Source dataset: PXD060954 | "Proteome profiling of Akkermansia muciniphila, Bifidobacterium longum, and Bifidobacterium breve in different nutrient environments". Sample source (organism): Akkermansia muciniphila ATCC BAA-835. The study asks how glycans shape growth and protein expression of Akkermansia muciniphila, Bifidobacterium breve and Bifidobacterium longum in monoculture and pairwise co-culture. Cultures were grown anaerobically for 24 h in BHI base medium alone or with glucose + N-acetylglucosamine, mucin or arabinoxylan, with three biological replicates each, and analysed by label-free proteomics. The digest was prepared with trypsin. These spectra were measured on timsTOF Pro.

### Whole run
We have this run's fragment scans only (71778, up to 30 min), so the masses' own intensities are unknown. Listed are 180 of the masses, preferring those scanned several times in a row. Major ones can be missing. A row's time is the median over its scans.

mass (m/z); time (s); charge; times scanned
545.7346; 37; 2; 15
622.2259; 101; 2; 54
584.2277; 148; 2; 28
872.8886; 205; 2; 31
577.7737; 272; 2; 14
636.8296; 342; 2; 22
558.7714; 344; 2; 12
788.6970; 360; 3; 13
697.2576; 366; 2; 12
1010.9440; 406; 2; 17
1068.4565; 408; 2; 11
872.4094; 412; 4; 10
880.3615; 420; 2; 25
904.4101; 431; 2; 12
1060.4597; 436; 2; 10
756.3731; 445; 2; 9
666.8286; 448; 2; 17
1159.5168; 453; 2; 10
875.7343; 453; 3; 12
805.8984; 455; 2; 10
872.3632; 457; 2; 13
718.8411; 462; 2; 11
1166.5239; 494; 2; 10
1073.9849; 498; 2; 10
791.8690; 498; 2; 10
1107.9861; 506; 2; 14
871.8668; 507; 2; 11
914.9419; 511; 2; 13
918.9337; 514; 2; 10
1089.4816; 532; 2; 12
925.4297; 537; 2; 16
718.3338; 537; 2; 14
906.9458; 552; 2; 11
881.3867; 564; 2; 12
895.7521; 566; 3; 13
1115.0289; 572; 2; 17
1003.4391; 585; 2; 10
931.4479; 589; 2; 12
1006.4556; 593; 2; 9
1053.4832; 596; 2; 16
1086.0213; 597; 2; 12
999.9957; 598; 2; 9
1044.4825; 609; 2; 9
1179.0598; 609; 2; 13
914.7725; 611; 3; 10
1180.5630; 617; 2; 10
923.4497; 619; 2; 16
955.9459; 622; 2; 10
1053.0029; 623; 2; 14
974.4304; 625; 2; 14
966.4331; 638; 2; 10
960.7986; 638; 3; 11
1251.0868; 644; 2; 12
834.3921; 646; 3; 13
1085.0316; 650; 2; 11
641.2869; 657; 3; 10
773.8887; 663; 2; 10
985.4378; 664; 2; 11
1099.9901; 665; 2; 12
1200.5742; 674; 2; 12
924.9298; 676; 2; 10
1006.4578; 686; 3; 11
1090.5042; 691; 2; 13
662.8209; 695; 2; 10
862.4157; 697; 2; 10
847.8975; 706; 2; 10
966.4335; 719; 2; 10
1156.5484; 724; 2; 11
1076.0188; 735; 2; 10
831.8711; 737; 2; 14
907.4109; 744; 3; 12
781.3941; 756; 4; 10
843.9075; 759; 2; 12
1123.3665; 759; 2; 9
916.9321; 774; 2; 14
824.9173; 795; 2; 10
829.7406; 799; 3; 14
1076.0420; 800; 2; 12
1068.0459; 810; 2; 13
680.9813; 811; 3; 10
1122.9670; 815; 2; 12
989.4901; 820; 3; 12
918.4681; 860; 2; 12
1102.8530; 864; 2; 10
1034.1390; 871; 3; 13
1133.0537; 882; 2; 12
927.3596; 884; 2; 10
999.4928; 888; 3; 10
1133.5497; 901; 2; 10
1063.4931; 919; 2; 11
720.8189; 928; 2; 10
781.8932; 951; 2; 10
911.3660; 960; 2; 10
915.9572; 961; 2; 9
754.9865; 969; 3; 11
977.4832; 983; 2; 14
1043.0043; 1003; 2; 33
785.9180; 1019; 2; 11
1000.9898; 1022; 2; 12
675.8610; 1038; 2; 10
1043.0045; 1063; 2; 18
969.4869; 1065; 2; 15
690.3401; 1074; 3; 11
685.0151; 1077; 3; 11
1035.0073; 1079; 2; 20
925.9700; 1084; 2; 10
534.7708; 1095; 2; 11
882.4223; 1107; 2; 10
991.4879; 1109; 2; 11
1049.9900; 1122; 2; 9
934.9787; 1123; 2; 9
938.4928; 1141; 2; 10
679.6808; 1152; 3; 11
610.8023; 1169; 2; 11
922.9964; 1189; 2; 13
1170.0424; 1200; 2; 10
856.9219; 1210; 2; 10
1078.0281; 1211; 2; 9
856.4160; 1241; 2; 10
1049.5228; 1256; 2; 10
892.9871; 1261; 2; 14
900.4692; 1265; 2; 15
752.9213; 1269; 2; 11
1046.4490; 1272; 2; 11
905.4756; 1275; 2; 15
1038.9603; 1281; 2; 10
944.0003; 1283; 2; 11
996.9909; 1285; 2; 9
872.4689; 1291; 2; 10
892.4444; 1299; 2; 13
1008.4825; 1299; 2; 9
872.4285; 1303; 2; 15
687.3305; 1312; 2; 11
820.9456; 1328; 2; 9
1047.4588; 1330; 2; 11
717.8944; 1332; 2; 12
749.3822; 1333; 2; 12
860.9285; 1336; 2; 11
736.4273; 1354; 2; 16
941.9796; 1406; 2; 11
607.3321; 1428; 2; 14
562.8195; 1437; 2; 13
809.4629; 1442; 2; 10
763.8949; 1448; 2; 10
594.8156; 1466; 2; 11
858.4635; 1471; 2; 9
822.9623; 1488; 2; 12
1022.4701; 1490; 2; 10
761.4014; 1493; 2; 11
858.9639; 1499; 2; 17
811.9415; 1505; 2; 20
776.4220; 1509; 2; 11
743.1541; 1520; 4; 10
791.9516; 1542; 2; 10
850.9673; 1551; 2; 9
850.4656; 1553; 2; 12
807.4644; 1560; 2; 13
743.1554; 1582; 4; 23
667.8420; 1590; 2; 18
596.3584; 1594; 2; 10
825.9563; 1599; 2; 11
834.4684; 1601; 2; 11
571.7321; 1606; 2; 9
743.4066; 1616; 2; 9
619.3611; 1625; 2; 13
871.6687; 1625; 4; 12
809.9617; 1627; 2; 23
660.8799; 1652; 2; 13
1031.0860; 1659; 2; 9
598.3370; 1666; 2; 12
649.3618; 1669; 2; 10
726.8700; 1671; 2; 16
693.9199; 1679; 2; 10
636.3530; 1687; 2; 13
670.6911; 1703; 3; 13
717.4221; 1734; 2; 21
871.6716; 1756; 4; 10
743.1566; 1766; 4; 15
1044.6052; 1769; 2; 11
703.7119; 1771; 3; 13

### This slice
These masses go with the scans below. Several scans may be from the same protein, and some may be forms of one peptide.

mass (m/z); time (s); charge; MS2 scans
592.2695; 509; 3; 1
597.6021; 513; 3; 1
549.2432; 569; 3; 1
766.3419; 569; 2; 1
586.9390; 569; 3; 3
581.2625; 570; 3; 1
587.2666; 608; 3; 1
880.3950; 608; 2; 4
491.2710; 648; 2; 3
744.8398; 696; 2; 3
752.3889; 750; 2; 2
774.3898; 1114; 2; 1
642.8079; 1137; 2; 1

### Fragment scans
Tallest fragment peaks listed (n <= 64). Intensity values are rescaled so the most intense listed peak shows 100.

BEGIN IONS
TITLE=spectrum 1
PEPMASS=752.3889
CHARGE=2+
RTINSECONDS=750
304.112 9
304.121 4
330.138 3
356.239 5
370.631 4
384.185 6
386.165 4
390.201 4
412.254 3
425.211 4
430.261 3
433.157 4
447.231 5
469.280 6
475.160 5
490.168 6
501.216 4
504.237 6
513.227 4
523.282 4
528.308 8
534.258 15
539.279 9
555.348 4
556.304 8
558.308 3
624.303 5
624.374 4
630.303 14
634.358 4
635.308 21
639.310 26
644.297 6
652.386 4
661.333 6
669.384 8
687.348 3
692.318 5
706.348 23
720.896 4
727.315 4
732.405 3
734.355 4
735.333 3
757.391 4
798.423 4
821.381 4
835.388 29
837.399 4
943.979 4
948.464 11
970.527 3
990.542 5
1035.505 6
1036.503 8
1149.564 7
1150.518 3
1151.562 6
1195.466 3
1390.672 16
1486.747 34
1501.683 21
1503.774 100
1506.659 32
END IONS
Fragment annotation:
447.231 y4
534.258 y5 +S
635.308 y6 +T
706.348 y7 +A
835.388 y8 +E
948.464 y9 +L
1035.505 y10 +S
1149.564 y11 +N
639.310 y12++ +Q
1390.672 y13 +L
469.280 b4
556.304 b5 +S
669.384 b6 +L
798.423 b7 +E
970.527 b9 +AT
630.303 y12-H2O++
687.348 y13-NH3++
539.279 b5-NH3
528.308 a5
1503.774 parent
330.138 internal QNS
ID: LLQNSLEATSGNTR
Match confidence: 99%
Other possibilities: nothing close
From: Isoprenyl transferase (Amuc_1193, B2URD3)

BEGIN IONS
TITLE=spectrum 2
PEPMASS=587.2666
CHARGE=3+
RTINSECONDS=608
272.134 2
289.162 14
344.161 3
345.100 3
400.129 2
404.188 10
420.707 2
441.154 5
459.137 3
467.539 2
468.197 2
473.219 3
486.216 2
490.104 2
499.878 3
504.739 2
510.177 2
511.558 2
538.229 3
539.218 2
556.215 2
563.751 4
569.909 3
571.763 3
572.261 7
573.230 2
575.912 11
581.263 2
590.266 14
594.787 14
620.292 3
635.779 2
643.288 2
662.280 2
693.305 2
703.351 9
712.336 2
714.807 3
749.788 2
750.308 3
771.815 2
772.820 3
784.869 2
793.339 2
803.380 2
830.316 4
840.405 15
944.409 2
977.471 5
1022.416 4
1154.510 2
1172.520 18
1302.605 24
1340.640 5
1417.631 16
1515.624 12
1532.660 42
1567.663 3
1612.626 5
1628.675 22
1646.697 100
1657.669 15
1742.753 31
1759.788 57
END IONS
Fragment annotation:
289.162 y2 +NR
404.188 y3 +N[Deamidated]
590.266 y4 +W
703.351 y5 +L
840.405 y6 +H
420.707 y6++
977.471 y7 +H
594.787 y9++ +PN
1302.605 y10 +N
1417.631 y11 +D
1532.660 y12 +D
511.558 y12+++
1646.697 y13 +N
793.339 b13++
272.134 y2-NH3
643.288 y10-NH3++
1515.624 y12-NH3
1628.675 y13-H2O
1567.663 b13-H2O
581.263 parent-H2O+++
1759.788 parent
486.216 internal PNHH
ID: INDDNPNHHLWN[Deamidated]NR
Match confidence: 98%
Other possibilities: nothing close
From: Uncharacterized protein (Amuc_1188, B2URC8)

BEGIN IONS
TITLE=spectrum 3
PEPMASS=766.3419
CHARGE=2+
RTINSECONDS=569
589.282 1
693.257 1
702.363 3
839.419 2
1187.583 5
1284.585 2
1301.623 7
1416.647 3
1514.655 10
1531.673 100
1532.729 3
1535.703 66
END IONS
Fragment annotation:
589.282 y4
702.363 y5 +L
839.419 y6 +H
1187.583 y9 +PNH
1301.623 y10 +N
1416.647 y11 +D
693.257 b6
1284.585 y10-NH3
1531.673 parent
ID: DDNPNHHLWNNR
Match confidence: 90%
Other possibilities: nothing close
From: Uncharacterized protein (Amuc_1188, B2URC8)

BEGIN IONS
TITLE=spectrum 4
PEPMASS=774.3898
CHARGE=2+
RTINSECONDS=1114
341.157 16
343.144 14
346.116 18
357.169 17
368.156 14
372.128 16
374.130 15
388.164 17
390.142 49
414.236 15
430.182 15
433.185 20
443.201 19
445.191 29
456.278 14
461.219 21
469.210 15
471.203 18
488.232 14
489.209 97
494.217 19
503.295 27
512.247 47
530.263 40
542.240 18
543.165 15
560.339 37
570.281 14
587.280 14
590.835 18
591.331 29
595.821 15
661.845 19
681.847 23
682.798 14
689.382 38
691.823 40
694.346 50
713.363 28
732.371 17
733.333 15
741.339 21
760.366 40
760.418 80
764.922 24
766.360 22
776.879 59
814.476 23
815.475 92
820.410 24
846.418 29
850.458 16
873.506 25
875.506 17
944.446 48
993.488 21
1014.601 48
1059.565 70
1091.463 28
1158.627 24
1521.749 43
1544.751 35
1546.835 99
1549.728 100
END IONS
Fragment annotation:
560.339 y5
689.382 y6 +E
760.418 y7 +A
873.506 y8 +I
1059.565 y10 +GE
1158.627 y11 +V
390.142 b4
489.209 b5 +V
456.278 y4-NH3
372.128 b4-H2O
471.203 b5-H2O
461.219 a5
414.236 internal SLNV
ID: GC[Carbamidomethyl]ATVGEIAESLNVK
Match confidence: 90%
Other possibilities: nothing close
From: Transcriptional regulator MntR (Amuc_1082, B2UR23)

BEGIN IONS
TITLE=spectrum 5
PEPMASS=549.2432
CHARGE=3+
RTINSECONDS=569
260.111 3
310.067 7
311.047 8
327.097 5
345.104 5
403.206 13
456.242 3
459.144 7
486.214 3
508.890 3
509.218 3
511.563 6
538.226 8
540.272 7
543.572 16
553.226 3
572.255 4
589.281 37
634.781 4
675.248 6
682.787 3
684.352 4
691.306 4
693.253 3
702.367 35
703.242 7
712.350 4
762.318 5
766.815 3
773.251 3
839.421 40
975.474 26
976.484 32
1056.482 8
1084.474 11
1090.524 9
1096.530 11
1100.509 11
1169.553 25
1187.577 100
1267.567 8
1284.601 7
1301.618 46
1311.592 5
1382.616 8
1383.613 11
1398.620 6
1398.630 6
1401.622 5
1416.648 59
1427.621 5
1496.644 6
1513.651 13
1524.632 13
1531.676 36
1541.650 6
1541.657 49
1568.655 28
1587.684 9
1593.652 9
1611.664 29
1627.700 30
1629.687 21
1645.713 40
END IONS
Against scan 3, this peptide measures about 114.04 Da heavier. Shared peaks include scan 3's y4, y5, y6, y9, y10 and y11.
Fragment annotation:
403.206 y3 +NNR
589.281 y4 +W
702.367 y5 +L
839.421 y6 +H
976.484 y7 +H
1090.524 y8 +N
1187.577 y9 +P
1301.618 y10 +N
1416.648 y11 +D
1531.676 y12 +D
345.104 b3 +NDD
459.144 b4 +N
572.255 y4-NH3
1284.601 y10-NH3
1398.630 y11-H2O
1513.651 y12-H2O
327.097 b3-H2O
543.572 parent-NH3+++
1645.713 parent
ID: NDDNPNHHLWNNR
Match confidence: 99%
Other possibilities: nothing close
From: Uncharacterized protein (Amuc_1188, B2URC8)

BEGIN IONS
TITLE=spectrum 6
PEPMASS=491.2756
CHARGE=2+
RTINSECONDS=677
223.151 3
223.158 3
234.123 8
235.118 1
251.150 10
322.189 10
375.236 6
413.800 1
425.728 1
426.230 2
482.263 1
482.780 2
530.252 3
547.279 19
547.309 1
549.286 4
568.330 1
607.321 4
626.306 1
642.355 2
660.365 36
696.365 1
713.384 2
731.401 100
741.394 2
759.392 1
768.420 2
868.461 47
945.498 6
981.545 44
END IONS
Fragment annotation:
375.236 y3 +LSR
547.279 y5 +GD
660.365 y6 +I
731.401 y7 +A
868.461 y8 +H
251.150 b2 +LH
322.189 b3 +A
607.321 b6 +IGD
530.252 y5-NH3
642.355 y6-H2O
713.384 y7-H2O
425.728 y8-H2O++
426.230 y8-NH3++
223.158 a2
482.263 parent-H2O++
981.545 parent
ID: LHAIGDLSR
Match confidence: 99%
Other possibilities: nothing close
From: Isoprenyl transferase (Amuc_1193, B2URD3)

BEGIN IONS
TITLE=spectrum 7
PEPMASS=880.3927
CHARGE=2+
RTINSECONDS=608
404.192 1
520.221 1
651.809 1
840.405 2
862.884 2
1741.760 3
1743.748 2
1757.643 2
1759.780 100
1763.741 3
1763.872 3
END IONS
Fragment annotation:
404.192 y3 +NN[Deamidated]R
840.405 y6 +HLW
651.809 y10++
520.221 b9-H2O++
1759.780 parent
ID: INDDNPNHHLWNN[Deamidated]R
Match confidence: 35%
Other possibilities: INDDNPNHHLWN[Deamidated]NR (prob. 25%); something else (prob. 40%)
The fragments leave the site open.
From: Uncharacterized protein (Amuc_1188, B2URC8), if the peptide is right

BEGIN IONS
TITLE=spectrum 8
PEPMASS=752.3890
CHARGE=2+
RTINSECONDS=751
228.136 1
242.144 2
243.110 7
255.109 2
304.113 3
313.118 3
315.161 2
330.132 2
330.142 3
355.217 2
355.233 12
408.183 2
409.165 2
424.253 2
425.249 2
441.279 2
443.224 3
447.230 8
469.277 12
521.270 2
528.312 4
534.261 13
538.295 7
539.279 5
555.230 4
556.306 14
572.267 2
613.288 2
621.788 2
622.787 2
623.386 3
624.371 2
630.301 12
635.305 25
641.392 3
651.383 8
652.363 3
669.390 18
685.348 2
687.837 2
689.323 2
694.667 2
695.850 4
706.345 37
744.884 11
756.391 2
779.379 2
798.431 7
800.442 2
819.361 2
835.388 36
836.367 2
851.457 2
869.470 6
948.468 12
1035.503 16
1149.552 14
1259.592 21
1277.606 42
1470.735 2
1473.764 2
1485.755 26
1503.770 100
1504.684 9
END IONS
Same precursor as scan 1 and at about the same time. Recurring here: that scan's y4, y5, y6, y7, y8, y9, y10 and y11.
Fragment annotation:
447.230 y4
534.261 y5 +S
635.305 y6 +T
706.345 y7 +A
835.388 y8 +E
948.468 y9 +L
1035.503 y10 +S
1149.552 y11 +N
1277.606 y12 +Q
695.850 y13++ +L
355.233 b3 +LLQ
469.277 b4 +N
556.306 b5 +S
669.390 b6 +L
798.431 b7 +E
869.470 b8 +A
689.323 y7-NH3
1259.592 y12-H2O
630.301 y12-H2O++
538.295 b5-H2O
539.279 b5-NH3
651.383 b6-H2O
652.363 b6-NH3
851.457 b8-H2O
441.279 a4
528.312 a5
641.392 a6
1503.770 parent
243.110 internal QN
330.142 internal QNS
443.224 internal LQNS
ID: LLQNSLEATSGNTR
Match confidence: 99%
Other possibilities: nothing close
From: Isoprenyl transferase (Amuc_1193, B2URD3)

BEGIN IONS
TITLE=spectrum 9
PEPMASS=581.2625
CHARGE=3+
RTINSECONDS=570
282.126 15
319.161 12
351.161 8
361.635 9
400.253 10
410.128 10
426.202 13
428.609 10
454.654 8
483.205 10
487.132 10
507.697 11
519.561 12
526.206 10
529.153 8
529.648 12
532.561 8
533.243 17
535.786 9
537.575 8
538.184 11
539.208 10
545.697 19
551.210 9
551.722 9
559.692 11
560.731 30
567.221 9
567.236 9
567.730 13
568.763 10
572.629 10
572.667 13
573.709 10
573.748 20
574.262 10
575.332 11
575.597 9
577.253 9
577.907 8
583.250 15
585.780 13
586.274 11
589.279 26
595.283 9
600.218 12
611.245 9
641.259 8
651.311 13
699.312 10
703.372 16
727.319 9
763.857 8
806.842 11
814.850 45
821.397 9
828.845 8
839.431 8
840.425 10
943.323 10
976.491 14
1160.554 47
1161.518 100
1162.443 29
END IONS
Fragment annotation:
589.279 y4
839.431 y6 +HL
976.491 y7 +H
585.780 y9++ +PN[Ammonia-loss]
814.850 y13++
577.253 b10++
727.319 b12++ +WN
575.597 parent-NH3+++
ID: INDDNPN[Ammonia-loss]HHLWNNR
Match confidence: 25%
Other possibilities: IN[Ammonia-loss]DDNPNHHLWNNR (prob. 15%); something else (prob. 60%)
The fragments leave the site open.
From: Uncharacterized protein (Amuc_1188, B2URC8), if the peptide is right

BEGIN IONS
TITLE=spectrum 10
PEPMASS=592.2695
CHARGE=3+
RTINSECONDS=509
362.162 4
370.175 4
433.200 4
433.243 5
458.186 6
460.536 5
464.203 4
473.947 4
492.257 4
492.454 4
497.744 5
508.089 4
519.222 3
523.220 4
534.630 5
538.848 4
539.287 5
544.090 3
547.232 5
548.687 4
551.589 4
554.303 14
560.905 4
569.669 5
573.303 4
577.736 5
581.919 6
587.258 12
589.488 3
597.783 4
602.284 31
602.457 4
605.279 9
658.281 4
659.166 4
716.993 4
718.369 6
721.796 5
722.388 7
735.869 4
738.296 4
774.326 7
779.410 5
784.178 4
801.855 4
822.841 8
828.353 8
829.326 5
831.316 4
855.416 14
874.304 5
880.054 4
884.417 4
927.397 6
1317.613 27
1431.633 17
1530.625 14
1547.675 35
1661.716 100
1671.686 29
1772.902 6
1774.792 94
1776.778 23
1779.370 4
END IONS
Relative to scan 2, this peptide measures about 15.01 Da heavier. Moved by the same mass, divided by the ion's charge: scan 2's y4 to 605.279, y5 to 718.369, y6 to 855.416, y9++ to 602.284, y10 to 1317.613.
Fragment annotation:
605.279 y4
718.369 y5 +L
855.416 y6 +H
602.284 y9++ +PNH
1317.613 y10 +N
1547.675 y12 +DD
774.326 y12++
1661.716 y13 +N
458.186 b4
1530.625 y12-NH3
822.841 y13-NH3++
1774.792 parent
ID: INDDNPNHHLW[Oxidation]NNR
Match confidence: 70%
Other possibilities: something else (prob. 30%)
From: Uncharacterized protein (Amuc_1188, B2URC8), if the peptide is right

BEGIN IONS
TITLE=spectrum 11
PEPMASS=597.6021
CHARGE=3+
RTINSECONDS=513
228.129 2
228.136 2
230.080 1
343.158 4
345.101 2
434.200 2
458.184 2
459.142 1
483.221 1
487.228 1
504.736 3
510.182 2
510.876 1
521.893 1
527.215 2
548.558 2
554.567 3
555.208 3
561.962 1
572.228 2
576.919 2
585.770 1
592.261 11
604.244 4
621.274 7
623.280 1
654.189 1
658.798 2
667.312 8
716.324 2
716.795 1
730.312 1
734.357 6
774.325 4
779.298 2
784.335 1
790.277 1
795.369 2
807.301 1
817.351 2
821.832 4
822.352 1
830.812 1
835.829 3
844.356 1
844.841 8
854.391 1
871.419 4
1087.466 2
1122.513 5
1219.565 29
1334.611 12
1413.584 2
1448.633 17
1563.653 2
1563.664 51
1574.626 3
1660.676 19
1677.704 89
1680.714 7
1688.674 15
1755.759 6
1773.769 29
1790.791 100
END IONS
Against scan 2, this peptide measures about 31.01 Da heavier. Shifted by that mass: scan 2's y4 to 621.274, y5 to 734.357, y6 to 871.419, y11 to 1448.633, y12 to 1563.664.
Fragment annotation:
621.274 y4
734.357 y5 +L
871.419 y6 +H
504.736 y7++ +H
1122.513 y8 +N
1219.565 y9 +P
667.312 y10++ +N
1448.633 y11 +D
1563.664 y12 +D
521.893 y12+++
1677.704 y13 +N
228.136 b2 +IN
343.158 b3 +D
458.184 b4 +D
572.228 b5 +N
585.770 b10++
604.244 y4-NH3
854.391 y6-NH3
658.798 y10-NH3++
716.324 y11-NH3++
1660.676 y13-NH3
555.208 b5-NH3
1790.791 parent
345.101 internal NDD
459.142 internal NDDN
ID: INDDNPNHHLW[Dioxidation]NNR
Match confidence: 85%
Other possibilities: something else (prob. 15%)
From: Uncharacterized protein (Amuc_1188, B2URC8)

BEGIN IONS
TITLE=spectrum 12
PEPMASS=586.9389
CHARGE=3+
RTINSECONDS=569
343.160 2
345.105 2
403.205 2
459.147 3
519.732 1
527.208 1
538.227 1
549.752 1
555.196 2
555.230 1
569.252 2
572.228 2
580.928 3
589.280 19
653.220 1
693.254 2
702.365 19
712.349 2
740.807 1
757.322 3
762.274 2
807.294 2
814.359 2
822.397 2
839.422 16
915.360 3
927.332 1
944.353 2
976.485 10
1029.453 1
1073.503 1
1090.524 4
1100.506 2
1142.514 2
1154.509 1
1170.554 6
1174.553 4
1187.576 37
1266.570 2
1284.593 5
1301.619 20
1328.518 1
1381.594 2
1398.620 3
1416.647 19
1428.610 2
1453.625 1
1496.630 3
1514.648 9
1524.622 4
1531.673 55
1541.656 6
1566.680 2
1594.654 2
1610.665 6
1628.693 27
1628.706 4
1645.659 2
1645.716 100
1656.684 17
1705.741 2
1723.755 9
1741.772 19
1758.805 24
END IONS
Compared with scan 2, the neutral mass is about 0.98 Da lighter. Shifted by that mass: that scan's y3 to 403.205, y4 to 589.280, y5 to 702.365, y6 to 839.422, y7 to 976.485.
Fragment annotation:
403.205 y3 +NNR
589.280 y4 +W
702.365 y5 +L
839.422 y6 +H
976.485 y7 +H
1090.524 y8 +N
1187.576 y9 +P
1301.619 y10 +N
1416.647 y11 +D
1531.673 y12 +D
1645.716 y13 +N
343.160 b3 +IND
572.228 b5 +DN
822.397 y6-NH3
1073.503 y8-NH3
1170.554 y9-NH3
1284.593 y10-NH3
1514.648 y12-NH3
1628.693 y13-NH3
814.359 y13-H2O++
1453.625 b12-NH3
1566.680 b13-H2O
1758.805 parent
345.105 internal NDD
459.147 internal NDDN
ID: INDDNPNHHLWNNR
Match confidence: 99%
Other possibilities: nothing close
From: Uncharacterized protein (Amuc_1188, B2URC8)

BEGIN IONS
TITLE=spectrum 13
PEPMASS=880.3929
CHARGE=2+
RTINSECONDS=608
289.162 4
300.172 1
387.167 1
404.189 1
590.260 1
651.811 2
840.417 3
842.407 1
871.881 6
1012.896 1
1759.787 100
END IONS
The same neutral mass as scan 2, in a different charge state and at about the same time. Shared peaks include scan 2's y2, y3 and y6.
Fragment annotation:
289.162 y2 +NR
404.189 y3 +N[Deamidated]
840.417 y6 +HLW
651.811 y10++
387.167 y3-NH3
871.881 parent-NH3++
1759.787 parent
ID: INDDNPNHHLWN[Deamidated]NR
Match confidence: 85%
Other possibilities: something else (prob. 15%)
From: Uncharacterized protein (Amuc_1188, B2URC8)

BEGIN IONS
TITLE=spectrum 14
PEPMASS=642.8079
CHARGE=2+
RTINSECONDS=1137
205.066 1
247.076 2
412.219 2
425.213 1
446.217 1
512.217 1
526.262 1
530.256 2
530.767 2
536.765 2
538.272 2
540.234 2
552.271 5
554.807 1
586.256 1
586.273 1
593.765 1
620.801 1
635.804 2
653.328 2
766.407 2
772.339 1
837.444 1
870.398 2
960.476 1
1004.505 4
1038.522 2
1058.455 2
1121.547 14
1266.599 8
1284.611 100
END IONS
Fragment annotation:
425.213 y3 +YSR
540.234 y4 +D
653.328 y5 +L
766.407 y6 +L
837.444 y7 +A
247.076 b2 +DM
ID: DMEAALLDYSR as its M+1 isotope
Match confidence: 85%
Other possibilities: something else (prob. 15%)
From: Isoprenyl transferase (Amuc_1193, B2URD3)

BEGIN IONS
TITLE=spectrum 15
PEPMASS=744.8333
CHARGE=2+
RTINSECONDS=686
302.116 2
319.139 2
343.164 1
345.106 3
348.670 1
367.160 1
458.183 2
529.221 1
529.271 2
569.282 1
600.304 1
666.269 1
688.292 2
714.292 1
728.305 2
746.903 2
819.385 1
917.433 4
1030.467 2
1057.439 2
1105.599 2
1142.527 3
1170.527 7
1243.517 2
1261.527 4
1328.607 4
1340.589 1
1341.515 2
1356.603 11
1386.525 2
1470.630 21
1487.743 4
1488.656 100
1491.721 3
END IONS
Relative to scan 12, this peptide measures about 270.14 Da lighter. Recurring here: scan 12's b3. Shifted by that mass: that scan's y4 to 319.139 (y2 here), y6 to 569.282 (y4 here), y9 to 917.433 (y7 here), y12 to 1261.527 (y10 here).
Fragment annotation:
319.139 y2 +WN
569.282 y4 +HL
917.433 y7 +PNH
1261.527 y10 +DDN
688.292 y11++ +N
343.164 b3 +IND
458.183 b4 +D
1057.439 b9
529.221 b9++
1170.527 b10 +L
1356.603 b11 +W
302.116 y2-NH3
1243.517 y10-H2O
1142.527 a10
1328.607 a11
1488.656 parent
345.106 internal NDD
ID: INDDNPNHHLWN
Match confidence: 99%
Other possibilities: nothing close
From: Uncharacterized protein (Amuc_1188, B2URC8)

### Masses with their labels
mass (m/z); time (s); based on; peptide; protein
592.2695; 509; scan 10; INDDNPNHHLW[Oxidation]NNR (uncertain); Uncharacterized protein (B2URC8), if the peptide is right
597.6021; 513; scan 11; INDDNPNHHLW[Dioxidation]NNR; Uncharacterized protein (B2URC8)
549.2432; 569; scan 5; NDDNPNHHLWNNR; Uncharacterized protein (B2URC8)
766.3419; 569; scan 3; DDNPNHHLWNNR; Uncharacterized protein (B2URC8)
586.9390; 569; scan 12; INDDNPNHHLWNNR; Uncharacterized protein (B2URC8)
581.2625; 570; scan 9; INDDNPN[Ammonia-loss]HHLWNNR (only a guess); Uncharacterized protein (B2URC8), if the peptide is right
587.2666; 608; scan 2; INDDNPNHHLWN[Deamidated]NR; Uncharacterized protein (B2URC8)
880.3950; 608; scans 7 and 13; INDDNPNHHLWN[Deamidated]NR; Uncharacterized protein (B2URC8)
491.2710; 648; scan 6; LHAIGDLSR; Isoprenyl transferase (B2URD3)
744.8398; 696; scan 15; INDDNPNHHLWN; Uncharacterized protein (B2URC8)
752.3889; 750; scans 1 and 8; LLQNSLEATSGNTR; Isoprenyl transferase (B2URD3)
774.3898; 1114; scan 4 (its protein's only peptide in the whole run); GC[Carbamidomethyl]ATVGEIAESLNVK; Transcriptional regulator MntR (B2UR23) (rests on one peptide)
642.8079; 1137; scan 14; DMEAALLDYSR as its M+1 isotope; Isoprenyl transferase (B2URD3)

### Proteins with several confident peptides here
- Scans 1, 6, 8 and 14: 3 peptides of Isoprenyl transferase (Amuc_1193, B2URD3). These scans cover residues 99-107, 115-128 and 220-230 of its 238 residues.
- Scans 2, 3, 5, 11, 12, 13 and 15: 4 peptides of Uncharacterized protein (Amuc_1188, B2URC8). These scans cover residues 11-24 of its 74 residues. Scans 7, 9 and 10 may belong here too.